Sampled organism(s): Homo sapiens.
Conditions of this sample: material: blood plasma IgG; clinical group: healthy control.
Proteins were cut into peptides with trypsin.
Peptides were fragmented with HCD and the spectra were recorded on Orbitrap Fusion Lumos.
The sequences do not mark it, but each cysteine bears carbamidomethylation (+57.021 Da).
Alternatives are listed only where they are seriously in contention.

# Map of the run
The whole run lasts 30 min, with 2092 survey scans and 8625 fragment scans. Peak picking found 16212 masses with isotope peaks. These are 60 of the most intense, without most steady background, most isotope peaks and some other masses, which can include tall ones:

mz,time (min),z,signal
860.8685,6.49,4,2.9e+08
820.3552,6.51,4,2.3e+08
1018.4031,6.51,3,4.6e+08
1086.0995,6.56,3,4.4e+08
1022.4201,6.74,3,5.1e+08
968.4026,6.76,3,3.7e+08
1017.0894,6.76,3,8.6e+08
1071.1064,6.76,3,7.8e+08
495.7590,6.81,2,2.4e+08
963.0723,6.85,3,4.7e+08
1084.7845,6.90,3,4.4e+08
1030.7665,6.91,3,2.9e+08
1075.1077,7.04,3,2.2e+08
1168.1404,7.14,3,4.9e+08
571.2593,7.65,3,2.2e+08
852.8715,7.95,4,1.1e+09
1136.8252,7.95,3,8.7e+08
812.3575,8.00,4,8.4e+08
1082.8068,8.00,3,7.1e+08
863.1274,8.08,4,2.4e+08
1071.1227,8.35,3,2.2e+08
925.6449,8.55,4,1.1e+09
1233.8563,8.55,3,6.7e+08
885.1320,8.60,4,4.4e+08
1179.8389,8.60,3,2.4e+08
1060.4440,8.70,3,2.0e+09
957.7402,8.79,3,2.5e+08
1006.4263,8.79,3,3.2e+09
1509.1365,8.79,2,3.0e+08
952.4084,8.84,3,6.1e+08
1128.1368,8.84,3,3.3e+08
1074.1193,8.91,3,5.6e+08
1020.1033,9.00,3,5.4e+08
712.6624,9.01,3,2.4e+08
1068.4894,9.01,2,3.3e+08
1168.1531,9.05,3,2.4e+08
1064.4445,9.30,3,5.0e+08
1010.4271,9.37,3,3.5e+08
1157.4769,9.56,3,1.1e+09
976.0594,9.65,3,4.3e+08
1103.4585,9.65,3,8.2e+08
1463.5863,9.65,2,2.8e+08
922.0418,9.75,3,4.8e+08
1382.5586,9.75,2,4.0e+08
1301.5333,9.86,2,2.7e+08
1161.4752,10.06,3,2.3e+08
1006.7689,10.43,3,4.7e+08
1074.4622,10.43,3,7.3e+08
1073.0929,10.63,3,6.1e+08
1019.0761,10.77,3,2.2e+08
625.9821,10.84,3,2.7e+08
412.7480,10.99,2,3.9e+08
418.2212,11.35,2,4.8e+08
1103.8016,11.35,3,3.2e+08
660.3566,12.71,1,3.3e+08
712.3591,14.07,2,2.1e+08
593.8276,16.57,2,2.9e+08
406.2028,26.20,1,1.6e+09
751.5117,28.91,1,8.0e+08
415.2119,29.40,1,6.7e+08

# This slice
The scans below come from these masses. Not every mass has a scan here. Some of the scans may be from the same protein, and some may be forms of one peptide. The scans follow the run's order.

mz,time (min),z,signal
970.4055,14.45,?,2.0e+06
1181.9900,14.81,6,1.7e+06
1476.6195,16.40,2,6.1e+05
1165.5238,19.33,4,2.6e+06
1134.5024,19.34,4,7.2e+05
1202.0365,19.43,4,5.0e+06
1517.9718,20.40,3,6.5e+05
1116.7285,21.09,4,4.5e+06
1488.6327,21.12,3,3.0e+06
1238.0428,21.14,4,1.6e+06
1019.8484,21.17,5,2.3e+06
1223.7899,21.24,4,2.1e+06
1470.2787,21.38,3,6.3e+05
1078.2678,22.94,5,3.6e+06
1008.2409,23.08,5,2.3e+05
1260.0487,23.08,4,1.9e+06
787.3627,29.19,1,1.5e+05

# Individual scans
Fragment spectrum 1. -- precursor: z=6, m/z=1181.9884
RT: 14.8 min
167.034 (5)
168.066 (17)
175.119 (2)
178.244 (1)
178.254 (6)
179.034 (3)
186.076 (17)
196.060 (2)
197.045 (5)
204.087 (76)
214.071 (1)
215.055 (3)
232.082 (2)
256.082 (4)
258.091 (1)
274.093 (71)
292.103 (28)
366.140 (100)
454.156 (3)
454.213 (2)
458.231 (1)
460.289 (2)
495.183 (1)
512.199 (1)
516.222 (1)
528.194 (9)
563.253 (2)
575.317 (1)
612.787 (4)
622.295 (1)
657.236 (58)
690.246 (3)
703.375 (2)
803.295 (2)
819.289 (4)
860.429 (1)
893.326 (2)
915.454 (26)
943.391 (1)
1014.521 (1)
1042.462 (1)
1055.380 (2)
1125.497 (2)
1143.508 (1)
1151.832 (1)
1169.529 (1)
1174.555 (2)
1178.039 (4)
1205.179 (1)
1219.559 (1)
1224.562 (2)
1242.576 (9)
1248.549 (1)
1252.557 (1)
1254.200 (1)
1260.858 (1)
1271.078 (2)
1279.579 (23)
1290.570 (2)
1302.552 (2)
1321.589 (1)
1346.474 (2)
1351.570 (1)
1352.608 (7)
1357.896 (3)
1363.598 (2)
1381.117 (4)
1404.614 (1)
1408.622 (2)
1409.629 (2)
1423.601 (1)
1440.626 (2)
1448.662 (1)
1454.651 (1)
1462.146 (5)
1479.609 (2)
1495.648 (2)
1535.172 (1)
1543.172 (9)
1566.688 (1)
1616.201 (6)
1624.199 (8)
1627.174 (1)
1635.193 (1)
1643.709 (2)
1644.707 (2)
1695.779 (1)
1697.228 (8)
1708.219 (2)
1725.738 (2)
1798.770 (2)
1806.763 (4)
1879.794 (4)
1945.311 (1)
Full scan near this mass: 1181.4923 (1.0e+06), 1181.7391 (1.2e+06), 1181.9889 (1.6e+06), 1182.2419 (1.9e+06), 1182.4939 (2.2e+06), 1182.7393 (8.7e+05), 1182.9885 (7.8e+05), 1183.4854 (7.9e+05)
Leading candidate: no reliable match

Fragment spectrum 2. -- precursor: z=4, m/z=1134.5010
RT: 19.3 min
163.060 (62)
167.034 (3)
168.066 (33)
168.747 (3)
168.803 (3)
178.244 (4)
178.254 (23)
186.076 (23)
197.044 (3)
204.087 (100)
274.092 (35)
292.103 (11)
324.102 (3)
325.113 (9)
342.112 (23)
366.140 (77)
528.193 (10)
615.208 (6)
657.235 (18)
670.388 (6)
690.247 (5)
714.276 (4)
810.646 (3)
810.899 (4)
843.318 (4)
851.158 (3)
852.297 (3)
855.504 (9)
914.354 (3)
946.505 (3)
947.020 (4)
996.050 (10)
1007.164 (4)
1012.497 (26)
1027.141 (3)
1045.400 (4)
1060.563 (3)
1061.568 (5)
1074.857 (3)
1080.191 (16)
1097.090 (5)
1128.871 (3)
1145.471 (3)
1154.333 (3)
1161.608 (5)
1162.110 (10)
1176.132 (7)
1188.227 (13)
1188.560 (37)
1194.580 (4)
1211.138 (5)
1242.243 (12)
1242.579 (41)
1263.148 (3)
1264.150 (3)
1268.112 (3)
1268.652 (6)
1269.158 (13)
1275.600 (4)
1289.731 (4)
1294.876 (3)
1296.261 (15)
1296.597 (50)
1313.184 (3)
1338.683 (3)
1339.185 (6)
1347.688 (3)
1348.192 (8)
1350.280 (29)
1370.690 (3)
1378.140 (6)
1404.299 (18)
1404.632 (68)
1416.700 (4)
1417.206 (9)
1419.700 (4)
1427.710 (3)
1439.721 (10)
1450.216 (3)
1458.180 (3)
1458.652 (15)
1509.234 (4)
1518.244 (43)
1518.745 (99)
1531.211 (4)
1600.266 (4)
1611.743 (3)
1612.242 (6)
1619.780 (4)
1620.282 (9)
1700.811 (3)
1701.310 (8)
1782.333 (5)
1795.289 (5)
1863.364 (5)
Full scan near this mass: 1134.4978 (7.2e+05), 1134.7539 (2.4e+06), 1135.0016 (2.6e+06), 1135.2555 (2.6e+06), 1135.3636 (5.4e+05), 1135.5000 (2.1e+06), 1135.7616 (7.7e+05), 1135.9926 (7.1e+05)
Leading candidate: TIDRLAGKPTHVNVSVVMAEVDGTCY plus an N-glycan near 1703 Da; its composition is open
Chance of being right: 0.90
Source protein: Isoform 1 of Immunoglobulin heavy constant alpha 1 (IGHA1, P01876-1)
Assigned peaks: [(342.112, "y_2+"), (615.208, "y_5+"), (714.276, "y_6+"), (843.318, "y_7+"), (914.354, "y_8+"), (1045.400, "y_9+"), (670.388, "b_6+"), (855.504, "b_8+"), (1289.731, "b_12+"), (324.102, "y_2-H2O+"), (168.066, "oxonium HexNAc-2H2O"), (186.076, "oxonium HexNAc-H2O"), (204.087, "oxonium HexNAc"), (366.140, "oxonium HexHexNAc"), (528.193, "oxonium Hex2HexNAc"), (1012.497, "Y1+++"), (1080.191, "Y2+++"), (1188.227, "Y4+++"), (1242.243, "Y5+++"), (1416.700, "Y0++"), (1518.244, "Y1++"), (1619.780, "Y2++"), (1700.811, "Y3++"), (1188.560, "Y4+++ 13C"), (1242.579, "Y5+++ 13C"), (1417.206, "Y0++ 13C"), (1518.745, "Y1++ 13C"), (1620.282, "Y2++ 13C"), (1701.310, "Y3++ 13C")]

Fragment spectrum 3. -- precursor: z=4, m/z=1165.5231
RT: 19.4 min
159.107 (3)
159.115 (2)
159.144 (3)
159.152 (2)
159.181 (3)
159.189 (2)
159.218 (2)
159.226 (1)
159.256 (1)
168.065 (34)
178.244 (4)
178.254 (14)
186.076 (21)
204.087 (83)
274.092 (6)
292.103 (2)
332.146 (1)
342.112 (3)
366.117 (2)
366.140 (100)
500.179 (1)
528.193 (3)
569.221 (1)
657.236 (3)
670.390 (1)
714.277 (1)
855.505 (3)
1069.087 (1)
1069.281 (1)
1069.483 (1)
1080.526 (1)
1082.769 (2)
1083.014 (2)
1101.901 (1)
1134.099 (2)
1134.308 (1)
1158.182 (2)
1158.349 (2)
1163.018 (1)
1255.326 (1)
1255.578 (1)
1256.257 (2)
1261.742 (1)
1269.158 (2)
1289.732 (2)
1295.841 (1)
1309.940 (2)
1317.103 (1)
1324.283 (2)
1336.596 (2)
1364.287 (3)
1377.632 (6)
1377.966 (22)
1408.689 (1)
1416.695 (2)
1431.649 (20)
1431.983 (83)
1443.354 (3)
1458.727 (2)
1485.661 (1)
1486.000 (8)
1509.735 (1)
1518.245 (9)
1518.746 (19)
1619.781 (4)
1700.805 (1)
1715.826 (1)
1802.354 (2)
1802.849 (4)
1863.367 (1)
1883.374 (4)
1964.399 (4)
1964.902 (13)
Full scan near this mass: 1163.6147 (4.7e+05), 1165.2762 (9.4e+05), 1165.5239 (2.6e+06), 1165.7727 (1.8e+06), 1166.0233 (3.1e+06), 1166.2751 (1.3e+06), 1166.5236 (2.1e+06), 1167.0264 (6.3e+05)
Leading candidate: TIDRLAGKPTHVNVSVVMAEVDGTCY plus an N-glycan near 1826 Da; its composition is open, taking the precursor as the M+1 isotope peak
Chance of being right: 0.90
Source protein: Isoform 1 of Immunoglobulin heavy constant alpha 1 (IGHA1, P01876-1)
Assigned peaks: [(342.112, "y_2+"), (500.179, "y_4+"), (714.277, "y_6+"), (670.390, "b_6+"), (855.505, "b_8+"), (1289.732, "b_12+"), (1261.742, "a_12+"), (168.065, "oxonium HexNAc-2H2O"), (186.076, "oxonium HexNAc-H2O"), (204.087, "oxonium HexNAc"), (366.140, "oxonium HexHexNAc"), (528.193, "oxonium Hex2HexNAc"), (1416.695, "Y0++"), (1518.245, "Y1++"), (1619.781, "Y2++"), (1700.805, "Y3++"), (1518.746, "Y1++ 13C")]

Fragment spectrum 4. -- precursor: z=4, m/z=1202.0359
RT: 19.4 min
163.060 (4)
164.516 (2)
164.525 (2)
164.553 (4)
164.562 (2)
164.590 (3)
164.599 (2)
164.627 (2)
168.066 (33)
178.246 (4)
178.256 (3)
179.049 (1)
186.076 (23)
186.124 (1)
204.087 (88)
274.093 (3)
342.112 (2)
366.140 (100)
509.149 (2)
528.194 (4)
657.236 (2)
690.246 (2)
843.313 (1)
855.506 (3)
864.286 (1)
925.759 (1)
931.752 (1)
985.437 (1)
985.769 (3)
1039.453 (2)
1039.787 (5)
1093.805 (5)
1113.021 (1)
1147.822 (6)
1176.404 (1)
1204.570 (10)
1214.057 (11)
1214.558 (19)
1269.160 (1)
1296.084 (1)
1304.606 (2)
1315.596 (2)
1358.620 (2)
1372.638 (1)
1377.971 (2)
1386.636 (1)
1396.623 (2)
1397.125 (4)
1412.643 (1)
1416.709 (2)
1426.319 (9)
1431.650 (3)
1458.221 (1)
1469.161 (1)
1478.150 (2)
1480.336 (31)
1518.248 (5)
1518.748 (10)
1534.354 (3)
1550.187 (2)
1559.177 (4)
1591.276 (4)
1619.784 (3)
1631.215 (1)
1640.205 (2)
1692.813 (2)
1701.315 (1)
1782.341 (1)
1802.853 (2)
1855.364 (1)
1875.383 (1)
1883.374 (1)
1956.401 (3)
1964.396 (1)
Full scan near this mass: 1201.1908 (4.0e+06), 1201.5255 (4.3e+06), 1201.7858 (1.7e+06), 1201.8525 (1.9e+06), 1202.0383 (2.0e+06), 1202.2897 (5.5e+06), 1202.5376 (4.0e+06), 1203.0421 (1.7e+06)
Leading candidate: not identified

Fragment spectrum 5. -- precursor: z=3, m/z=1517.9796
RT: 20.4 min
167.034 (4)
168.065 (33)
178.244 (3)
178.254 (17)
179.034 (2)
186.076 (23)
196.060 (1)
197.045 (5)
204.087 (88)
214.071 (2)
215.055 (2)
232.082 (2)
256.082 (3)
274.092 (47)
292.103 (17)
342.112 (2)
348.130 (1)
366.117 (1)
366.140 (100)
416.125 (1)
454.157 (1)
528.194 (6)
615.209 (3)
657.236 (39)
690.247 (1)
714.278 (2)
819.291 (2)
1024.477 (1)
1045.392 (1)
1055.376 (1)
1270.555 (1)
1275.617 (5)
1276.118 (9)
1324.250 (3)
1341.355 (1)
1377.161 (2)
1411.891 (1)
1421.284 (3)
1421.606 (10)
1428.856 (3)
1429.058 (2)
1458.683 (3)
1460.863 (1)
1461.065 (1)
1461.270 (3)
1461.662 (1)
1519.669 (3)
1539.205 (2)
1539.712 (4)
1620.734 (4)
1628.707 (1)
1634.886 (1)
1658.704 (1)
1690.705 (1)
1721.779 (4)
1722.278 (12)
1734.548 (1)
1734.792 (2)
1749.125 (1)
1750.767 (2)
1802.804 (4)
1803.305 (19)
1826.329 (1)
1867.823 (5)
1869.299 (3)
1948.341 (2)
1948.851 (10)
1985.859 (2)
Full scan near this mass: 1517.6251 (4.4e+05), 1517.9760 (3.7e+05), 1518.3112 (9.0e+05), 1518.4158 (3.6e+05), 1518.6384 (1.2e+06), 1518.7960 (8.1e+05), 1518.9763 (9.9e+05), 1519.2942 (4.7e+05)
Leading candidate: unassigned

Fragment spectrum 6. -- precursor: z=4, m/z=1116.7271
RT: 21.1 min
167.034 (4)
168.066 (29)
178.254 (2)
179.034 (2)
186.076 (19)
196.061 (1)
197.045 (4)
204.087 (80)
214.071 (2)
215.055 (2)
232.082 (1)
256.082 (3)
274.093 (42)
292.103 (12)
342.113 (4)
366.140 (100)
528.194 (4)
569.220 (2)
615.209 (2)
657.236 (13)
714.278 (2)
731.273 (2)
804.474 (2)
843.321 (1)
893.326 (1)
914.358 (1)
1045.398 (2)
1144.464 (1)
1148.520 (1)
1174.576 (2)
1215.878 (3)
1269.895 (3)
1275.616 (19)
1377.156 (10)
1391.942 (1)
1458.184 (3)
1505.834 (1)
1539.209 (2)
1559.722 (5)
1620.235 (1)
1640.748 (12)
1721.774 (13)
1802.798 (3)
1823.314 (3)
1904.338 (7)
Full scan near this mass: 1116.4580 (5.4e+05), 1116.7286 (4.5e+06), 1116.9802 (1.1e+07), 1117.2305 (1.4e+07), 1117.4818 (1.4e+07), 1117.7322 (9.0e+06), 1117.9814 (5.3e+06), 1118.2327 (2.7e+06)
Leading candidate: LAGKPTHVN(HexNAc5Hex5NeuAc1)VSVVMAEVDGTCY
Chance of being right: 0.90
Source protein: Isoform 1 of Immunoglobulin heavy constant alpha 1 (IGHA1, P01876-1)
Assigned peaks: [(342.113, "y_2+"), (615.209, "y_5+"), (714.278, "y_6+"), (843.321, "y_7+"), (914.358, "y_8+"), (1045.398, "y_9+"), (1144.464, "y_10+"), (804.474, "b_8+"), (168.066, "oxonium HexNAc-2H2O"), (186.076, "oxonium HexNAc-H2O"), (204.087, "oxonium HexNAc"), (274.093, "oxonium NeuAc-H2O"), (292.103, "oxonium NeuAc"), (366.140, "oxonium HexHexNAc"), (528.194, "oxonium Hex2HexNAc"), (657.236, "oxonium HexHexNAcNeuAc"), (1275.616, "Y1++"), (1377.156, "Y2++"), (1458.184, "Y3++"), (1539.209, "Y4++"), (1620.235, "Y5++")]

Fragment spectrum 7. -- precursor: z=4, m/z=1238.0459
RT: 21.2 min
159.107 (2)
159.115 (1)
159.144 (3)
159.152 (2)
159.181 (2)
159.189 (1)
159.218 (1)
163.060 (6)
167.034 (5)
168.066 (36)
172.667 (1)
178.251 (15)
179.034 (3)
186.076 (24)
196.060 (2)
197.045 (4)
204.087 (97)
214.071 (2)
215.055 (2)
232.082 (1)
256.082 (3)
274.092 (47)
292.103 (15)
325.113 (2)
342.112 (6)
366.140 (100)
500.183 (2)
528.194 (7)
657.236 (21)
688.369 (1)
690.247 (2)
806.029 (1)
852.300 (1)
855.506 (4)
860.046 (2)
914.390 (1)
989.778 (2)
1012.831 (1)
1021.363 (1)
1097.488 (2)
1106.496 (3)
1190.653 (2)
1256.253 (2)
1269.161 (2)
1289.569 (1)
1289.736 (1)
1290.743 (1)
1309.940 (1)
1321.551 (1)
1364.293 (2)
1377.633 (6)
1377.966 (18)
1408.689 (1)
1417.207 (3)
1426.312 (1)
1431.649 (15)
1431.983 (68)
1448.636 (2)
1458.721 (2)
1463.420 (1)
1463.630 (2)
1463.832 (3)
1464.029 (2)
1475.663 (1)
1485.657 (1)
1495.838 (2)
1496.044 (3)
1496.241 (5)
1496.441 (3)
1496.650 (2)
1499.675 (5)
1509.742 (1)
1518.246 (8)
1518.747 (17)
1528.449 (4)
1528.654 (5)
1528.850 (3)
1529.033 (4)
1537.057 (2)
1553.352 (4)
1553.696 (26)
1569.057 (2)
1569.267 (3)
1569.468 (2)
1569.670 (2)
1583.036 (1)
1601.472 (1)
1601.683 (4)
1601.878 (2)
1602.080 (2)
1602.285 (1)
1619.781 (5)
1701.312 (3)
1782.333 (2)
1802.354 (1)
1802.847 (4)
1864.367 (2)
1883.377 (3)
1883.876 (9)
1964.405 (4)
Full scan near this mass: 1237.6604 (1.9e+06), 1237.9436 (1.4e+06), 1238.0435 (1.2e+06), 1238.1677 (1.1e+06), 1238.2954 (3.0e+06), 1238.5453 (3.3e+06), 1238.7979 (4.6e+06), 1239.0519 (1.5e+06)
Leading candidate: TIDRLAGKPTHVN(HexNAc5Hex5NeuAc1)VSVVMAEVDGTCY
Chance of being right: 0.90
Source protein: Isoform 1 of Immunoglobulin heavy constant alpha 1 (IGHA1, P01876-1)
Assigned peaks: [(342.112, "y_2+"), (500.183, "y_4+"), (855.506, "b_8+"), (1289.736, "b_12+"), (168.066, "oxonium HexNAc-2H2O"), (186.076, "oxonium HexNAc-H2O"), (204.087, "oxonium HexNAc"), (274.092, "oxonium NeuAc-H2O"), (292.103, "oxonium NeuAc"), (366.140, "oxonium HexHexNAc"), (528.194, "oxonium Hex2HexNAc"), (657.236, "oxonium HexHexNAcNeuAc"), (1518.246, "Y1++"), (1619.781, "Y2++"), (1290.743, "b_12+ 13C"), (1518.747, "Y1++ 13C")]

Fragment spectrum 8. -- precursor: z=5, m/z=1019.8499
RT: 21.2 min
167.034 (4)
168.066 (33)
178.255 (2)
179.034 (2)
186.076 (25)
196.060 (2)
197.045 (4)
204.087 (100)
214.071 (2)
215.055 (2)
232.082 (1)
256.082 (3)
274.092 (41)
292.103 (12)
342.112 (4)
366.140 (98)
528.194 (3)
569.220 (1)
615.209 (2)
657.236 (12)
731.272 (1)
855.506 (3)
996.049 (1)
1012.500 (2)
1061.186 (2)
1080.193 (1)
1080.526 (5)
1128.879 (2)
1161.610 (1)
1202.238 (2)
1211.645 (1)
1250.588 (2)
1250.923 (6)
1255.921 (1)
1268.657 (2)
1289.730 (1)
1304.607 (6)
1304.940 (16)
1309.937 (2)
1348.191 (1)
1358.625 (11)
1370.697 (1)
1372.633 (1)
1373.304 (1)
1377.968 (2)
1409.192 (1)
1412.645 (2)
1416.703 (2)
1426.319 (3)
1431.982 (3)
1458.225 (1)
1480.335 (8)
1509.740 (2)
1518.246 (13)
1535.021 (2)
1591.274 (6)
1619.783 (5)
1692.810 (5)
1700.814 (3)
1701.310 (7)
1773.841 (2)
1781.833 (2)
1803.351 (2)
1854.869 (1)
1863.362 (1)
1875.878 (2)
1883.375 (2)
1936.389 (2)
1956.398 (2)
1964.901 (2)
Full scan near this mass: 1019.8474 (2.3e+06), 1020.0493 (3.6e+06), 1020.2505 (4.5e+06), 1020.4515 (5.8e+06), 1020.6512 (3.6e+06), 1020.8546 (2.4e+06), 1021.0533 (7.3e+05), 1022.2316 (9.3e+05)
Leading candidate: no confident match

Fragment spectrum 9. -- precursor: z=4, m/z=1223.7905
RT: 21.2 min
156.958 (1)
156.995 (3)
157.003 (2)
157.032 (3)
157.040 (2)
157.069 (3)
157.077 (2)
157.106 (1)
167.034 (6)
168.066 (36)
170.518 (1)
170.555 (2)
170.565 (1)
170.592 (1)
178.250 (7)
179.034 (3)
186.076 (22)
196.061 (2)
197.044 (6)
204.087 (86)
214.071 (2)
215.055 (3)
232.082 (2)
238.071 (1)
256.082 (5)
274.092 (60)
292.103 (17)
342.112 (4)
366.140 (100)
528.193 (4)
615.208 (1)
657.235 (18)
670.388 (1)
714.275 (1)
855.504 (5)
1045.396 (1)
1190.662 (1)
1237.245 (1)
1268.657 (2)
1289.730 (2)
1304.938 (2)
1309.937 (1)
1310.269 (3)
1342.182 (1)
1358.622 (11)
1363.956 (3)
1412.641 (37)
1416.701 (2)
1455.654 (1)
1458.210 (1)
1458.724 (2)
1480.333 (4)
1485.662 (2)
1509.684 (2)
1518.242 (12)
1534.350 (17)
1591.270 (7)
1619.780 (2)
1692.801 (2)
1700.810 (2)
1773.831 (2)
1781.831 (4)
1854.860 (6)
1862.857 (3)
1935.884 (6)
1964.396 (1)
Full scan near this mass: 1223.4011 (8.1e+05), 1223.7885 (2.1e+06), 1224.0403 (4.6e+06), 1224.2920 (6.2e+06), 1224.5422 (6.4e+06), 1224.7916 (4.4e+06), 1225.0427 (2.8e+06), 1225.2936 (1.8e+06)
Leading candidate: TIDRLAGKPTHVN(HexNAc4Hex5Fuc1NeuAc1)VSVVMAEVDGTCY
Chance of being right: 0.90
Source protein: Isoform 1 of Immunoglobulin heavy constant alpha 1 (IGHA1, P01876-1)
Assigned peaks: [(342.112, "y_2+"), (615.208, "y_5+"), (714.275, "y_6+"), (1045.396, "y_9+"), (670.388, "b_6+"), (855.504, "b_8+"), (1190.662, "b_11+"), (1289.730, "b_12+"), (168.066, "oxonium HexNAc-2H2O"), (186.076, "oxonium HexNAc-H2O"), (204.087, "oxonium HexNAc"), (274.092, "oxonium NeuAc-H2O"), (292.103, "oxonium NeuAc"), (366.140, "oxonium HexHexNAc"), (528.193, "oxonium Hex2HexNAc"), (657.235, "oxonium HexHexNAcNeuAc"), (1416.701, "Y0++"), (1518.242, "Y1++"), (1591.270, "Y1+Fuc++"), (1619.780, "Y2++"), (1692.801, "Y2+Fuc++"), (1700.810, "Y3++"), (1781.831, "Y4++")]

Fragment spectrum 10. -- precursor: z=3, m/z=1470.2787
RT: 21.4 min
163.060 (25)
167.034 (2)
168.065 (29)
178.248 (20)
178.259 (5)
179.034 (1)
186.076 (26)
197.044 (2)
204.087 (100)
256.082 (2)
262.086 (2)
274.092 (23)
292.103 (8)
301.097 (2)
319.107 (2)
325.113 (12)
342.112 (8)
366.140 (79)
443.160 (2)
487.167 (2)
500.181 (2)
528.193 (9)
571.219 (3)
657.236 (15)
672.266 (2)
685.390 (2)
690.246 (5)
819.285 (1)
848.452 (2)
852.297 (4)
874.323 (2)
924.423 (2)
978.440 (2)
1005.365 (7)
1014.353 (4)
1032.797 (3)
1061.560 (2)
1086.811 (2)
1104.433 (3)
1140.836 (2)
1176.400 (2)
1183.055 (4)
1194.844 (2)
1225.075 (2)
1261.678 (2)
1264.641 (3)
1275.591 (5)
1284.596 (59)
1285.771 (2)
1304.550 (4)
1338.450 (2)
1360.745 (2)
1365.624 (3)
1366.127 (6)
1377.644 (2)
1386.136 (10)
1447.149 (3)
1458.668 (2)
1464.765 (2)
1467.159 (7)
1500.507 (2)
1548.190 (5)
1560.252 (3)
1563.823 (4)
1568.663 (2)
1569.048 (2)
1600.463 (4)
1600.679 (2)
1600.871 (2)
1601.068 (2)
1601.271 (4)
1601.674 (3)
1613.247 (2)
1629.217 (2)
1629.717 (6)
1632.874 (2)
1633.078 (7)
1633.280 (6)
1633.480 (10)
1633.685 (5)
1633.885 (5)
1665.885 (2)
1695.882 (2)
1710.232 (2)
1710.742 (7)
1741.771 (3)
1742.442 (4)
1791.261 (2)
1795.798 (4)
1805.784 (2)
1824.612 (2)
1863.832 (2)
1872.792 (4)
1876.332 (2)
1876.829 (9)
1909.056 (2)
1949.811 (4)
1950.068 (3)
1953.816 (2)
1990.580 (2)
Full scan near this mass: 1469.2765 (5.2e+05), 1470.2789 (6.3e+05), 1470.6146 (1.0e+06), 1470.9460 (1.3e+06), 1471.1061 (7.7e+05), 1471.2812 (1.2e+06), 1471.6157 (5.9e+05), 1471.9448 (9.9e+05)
Leading candidate: STGKPTLYNVSLVMSDTAGTCY carrying about 2044 Da of N-glycan of unsettled composition
Chance of being right: 0.90
Source protein: Immunoglobulin mu heavy chain (P0DOX6)
Assigned peaks: [(342.112, "y_2+"), (443.160, "y_3+"), (500.181, "y_4+"), (571.219, "y_5+"), (672.266, "y_6+"), (874.323, "y_8+"), (1005.365, "y_9+"), (1104.433, "y_10+"), (1304.550, "y_12+"), (685.390, "b_7+"), (848.452, "b_8+"), (1061.560, "b_10+"), (1261.678, "b_12+"), (1360.745, "b_13+"), (168.065, "oxonium HexNAc-2H2O"), (186.076, "oxonium HexNAc-H2O"), (204.087, "oxonium HexNAc"), (274.092, "oxonium NeuAc-H2O"), (292.103, "oxonium NeuAc"), (366.140, "oxonium HexHexNAc"), (528.193, "oxonium Hex2HexNAc"), (657.236, "oxonium HexHexNAcNeuAc"), (924.423, "Y2+++"), (978.440, "Y3+++"), (1183.055, "Y0++"), (1284.596, "Y1++"), (1386.136, "Y2++"), (1467.159, "Y3++"), (1548.190, "Y4++"), (1629.217, "Y5++"), (262.086, "internal-TC"), (301.097, "internal-GTC-H2O"), (319.107, "internal-GTC"), (1629.717, "Y5++ 13C")]

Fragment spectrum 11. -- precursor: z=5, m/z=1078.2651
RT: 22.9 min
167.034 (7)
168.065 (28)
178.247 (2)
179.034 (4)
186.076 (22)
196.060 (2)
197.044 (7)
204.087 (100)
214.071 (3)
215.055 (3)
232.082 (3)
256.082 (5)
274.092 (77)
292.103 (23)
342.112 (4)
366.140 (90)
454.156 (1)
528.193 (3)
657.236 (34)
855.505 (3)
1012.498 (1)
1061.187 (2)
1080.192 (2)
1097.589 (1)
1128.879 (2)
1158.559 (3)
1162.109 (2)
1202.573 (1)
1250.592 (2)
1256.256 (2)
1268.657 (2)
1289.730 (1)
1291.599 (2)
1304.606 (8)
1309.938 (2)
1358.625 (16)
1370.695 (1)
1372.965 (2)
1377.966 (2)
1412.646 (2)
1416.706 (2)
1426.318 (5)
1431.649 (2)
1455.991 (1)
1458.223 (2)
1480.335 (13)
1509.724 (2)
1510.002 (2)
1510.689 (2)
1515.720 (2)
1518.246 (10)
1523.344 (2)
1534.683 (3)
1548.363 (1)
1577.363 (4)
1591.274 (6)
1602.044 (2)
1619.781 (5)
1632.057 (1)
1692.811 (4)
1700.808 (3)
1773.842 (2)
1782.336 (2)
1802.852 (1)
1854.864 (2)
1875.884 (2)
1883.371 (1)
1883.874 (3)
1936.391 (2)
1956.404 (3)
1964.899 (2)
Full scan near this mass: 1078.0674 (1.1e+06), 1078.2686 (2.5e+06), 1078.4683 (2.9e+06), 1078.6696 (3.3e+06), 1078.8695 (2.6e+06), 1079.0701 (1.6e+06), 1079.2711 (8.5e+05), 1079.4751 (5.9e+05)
Leading candidate: no reliable match

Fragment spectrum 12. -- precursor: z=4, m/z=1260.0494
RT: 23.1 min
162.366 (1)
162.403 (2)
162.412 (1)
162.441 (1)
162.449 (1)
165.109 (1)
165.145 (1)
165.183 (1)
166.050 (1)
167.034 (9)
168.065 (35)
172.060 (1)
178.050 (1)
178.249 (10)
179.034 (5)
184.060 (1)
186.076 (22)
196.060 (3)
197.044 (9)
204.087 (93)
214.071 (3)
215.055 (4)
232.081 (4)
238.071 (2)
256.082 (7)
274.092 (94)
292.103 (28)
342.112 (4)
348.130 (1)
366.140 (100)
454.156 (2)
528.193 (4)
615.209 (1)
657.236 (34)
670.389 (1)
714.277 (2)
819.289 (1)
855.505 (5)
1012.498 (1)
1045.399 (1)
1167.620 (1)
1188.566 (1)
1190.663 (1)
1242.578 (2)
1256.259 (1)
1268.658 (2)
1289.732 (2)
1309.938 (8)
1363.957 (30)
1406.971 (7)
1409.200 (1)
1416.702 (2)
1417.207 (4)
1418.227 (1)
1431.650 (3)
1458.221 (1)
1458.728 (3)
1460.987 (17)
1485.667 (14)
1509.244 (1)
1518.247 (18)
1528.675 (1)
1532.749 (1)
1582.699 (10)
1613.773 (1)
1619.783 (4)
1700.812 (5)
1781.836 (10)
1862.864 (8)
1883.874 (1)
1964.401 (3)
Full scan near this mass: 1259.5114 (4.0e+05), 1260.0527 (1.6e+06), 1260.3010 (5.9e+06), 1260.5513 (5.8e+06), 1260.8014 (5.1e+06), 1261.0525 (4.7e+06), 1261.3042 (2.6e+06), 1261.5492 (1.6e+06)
Leading candidate: TIDRLAGKPTHVN(HexNAc4Hex5NeuAc2)VSVVMAEVDGTCY
Chance of being right: 0.90
Source protein: Isoform 1 of Immunoglobulin heavy constant alpha 1 (IGHA1, P01876-1)
Assigned peaks: [(342.112, "y_2+"), (615.209, "y_5+"), (714.277, "y_6+"), (1045.399, "y_9+"), (670.389, "b_6+"), (855.505, "b_8+"), (1190.663, "b_11+"), (1289.732, "b_12+"), (168.065, "oxonium HexNAc-2H2O"), (186.076, "oxonium HexNAc-H2O"), (204.087, "oxonium HexNAc"), (274.092, "oxonium NeuAc-H2O"), (292.103, "oxonium NeuAc"), (366.140, "oxonium HexHexNAc"), (528.193, "oxonium Hex2HexNAc"), (657.236, "oxonium HexHexNAcNeuAc"), (1012.498, "Y1+++"), (1416.702, "Y0++"), (1518.247, "Y1++"), (1619.783, "Y2++"), (1700.812, "Y3++"), (1781.836, "Y4++"), (1417.207, "Y0++ 13C")]

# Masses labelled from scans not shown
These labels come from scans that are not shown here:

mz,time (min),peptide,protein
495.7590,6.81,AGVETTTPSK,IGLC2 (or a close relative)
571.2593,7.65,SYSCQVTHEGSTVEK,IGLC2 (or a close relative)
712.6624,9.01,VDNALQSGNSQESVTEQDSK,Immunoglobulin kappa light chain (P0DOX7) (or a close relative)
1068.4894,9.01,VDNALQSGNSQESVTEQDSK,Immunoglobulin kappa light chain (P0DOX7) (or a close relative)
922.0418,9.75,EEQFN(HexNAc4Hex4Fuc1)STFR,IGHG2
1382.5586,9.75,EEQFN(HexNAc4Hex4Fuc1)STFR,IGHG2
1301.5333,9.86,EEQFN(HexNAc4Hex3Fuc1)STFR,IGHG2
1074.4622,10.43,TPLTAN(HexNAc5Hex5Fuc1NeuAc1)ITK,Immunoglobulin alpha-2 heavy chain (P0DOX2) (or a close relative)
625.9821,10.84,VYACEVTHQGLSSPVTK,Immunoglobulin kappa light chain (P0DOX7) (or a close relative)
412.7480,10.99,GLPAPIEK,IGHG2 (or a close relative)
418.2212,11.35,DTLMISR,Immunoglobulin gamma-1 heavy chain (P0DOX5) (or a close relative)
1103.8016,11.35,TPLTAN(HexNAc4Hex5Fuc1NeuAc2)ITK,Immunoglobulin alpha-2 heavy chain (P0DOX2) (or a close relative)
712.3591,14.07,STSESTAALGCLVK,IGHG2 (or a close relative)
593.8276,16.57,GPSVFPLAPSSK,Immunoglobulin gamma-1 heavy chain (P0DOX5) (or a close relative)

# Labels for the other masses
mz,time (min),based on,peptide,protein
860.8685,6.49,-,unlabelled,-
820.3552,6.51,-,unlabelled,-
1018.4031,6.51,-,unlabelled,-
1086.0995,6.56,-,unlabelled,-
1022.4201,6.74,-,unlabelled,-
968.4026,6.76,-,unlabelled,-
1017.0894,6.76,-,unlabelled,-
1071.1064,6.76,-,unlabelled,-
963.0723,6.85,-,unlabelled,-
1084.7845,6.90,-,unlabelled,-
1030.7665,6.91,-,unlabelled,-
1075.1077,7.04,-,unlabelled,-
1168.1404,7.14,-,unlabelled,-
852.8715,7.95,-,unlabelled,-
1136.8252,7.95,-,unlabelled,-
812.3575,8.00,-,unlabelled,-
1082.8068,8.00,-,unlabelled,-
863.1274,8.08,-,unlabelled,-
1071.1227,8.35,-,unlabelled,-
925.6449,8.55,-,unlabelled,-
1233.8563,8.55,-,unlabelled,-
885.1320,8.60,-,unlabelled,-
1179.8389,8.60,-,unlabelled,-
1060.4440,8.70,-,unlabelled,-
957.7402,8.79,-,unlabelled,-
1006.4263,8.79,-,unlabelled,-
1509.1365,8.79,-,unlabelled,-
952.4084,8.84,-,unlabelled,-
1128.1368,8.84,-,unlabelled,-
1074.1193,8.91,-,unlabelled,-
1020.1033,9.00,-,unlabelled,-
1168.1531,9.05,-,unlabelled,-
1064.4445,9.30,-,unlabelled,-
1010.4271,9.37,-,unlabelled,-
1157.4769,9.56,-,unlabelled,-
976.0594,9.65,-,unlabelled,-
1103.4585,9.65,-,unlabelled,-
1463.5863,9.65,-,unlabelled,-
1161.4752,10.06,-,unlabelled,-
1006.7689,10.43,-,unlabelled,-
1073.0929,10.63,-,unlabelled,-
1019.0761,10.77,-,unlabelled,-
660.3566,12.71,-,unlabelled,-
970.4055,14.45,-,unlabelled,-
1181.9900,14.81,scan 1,unlabelled,-
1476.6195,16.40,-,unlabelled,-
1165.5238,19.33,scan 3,"TIDRLAGKPTHVNVSVVMAEVDGTCY, glycosylated (about 1826 Da of glycan, composition uncertain), taking the precursor as the M+1 isotope peak",IGHA1
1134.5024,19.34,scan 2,"TIDRLAGKPTHVNVSVVMAEVDGTCY with an N-glycan of about 1703 Da, composition not settled",IGHA1
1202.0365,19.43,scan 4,unlabelled,-
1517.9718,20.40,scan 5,unlabelled,-
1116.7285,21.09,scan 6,LAGKPTHVN(HexNAc5Hex5NeuAc1)VSVVMAEVDGTCY,IGHA1
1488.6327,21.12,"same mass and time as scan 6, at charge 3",LAGKPTHVN(HexNAc5Hex5NeuAc1)VSVVMAEVDGTCY,IGHA1
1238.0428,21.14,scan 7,TIDRLAGKPTHVN(HexNAc5Hex5NeuAc1)VSVVMAEVDGTCY,IGHA1
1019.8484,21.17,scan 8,unlabelled,-
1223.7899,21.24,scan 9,TIDRLAGKPTHVN(HexNAc4Hex5Fuc1NeuAc1)VSVVMAEVDGTCY,IGHA1
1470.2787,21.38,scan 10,"STGKPTLYNVSLVMSDTAGTCY, glycosylated (about 2044 Da of glycan, composition uncertain)",Immunoglobulin mu heavy chain (P0DOX6)
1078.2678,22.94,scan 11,unlabelled,-
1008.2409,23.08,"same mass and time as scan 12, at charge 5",TIDRLAGKPTHVN(HexNAc4Hex5NeuAc2)VSVVMAEVDGTCY,IGHA1
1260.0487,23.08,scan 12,TIDRLAGKPTHVN(HexNAc4Hex5NeuAc2)VSVVMAEVDGTCY,IGHA1
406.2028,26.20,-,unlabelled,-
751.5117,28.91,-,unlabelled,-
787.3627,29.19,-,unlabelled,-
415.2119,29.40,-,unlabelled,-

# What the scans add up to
- Scans 2, 3, 6, 7, 9 and 12: 2 peptides of Isoform 1 of Immunoglobulin heavy constant alpha 1 (IGHA1, P01876-1). These scans cover residues 328-353 of its 353 residues.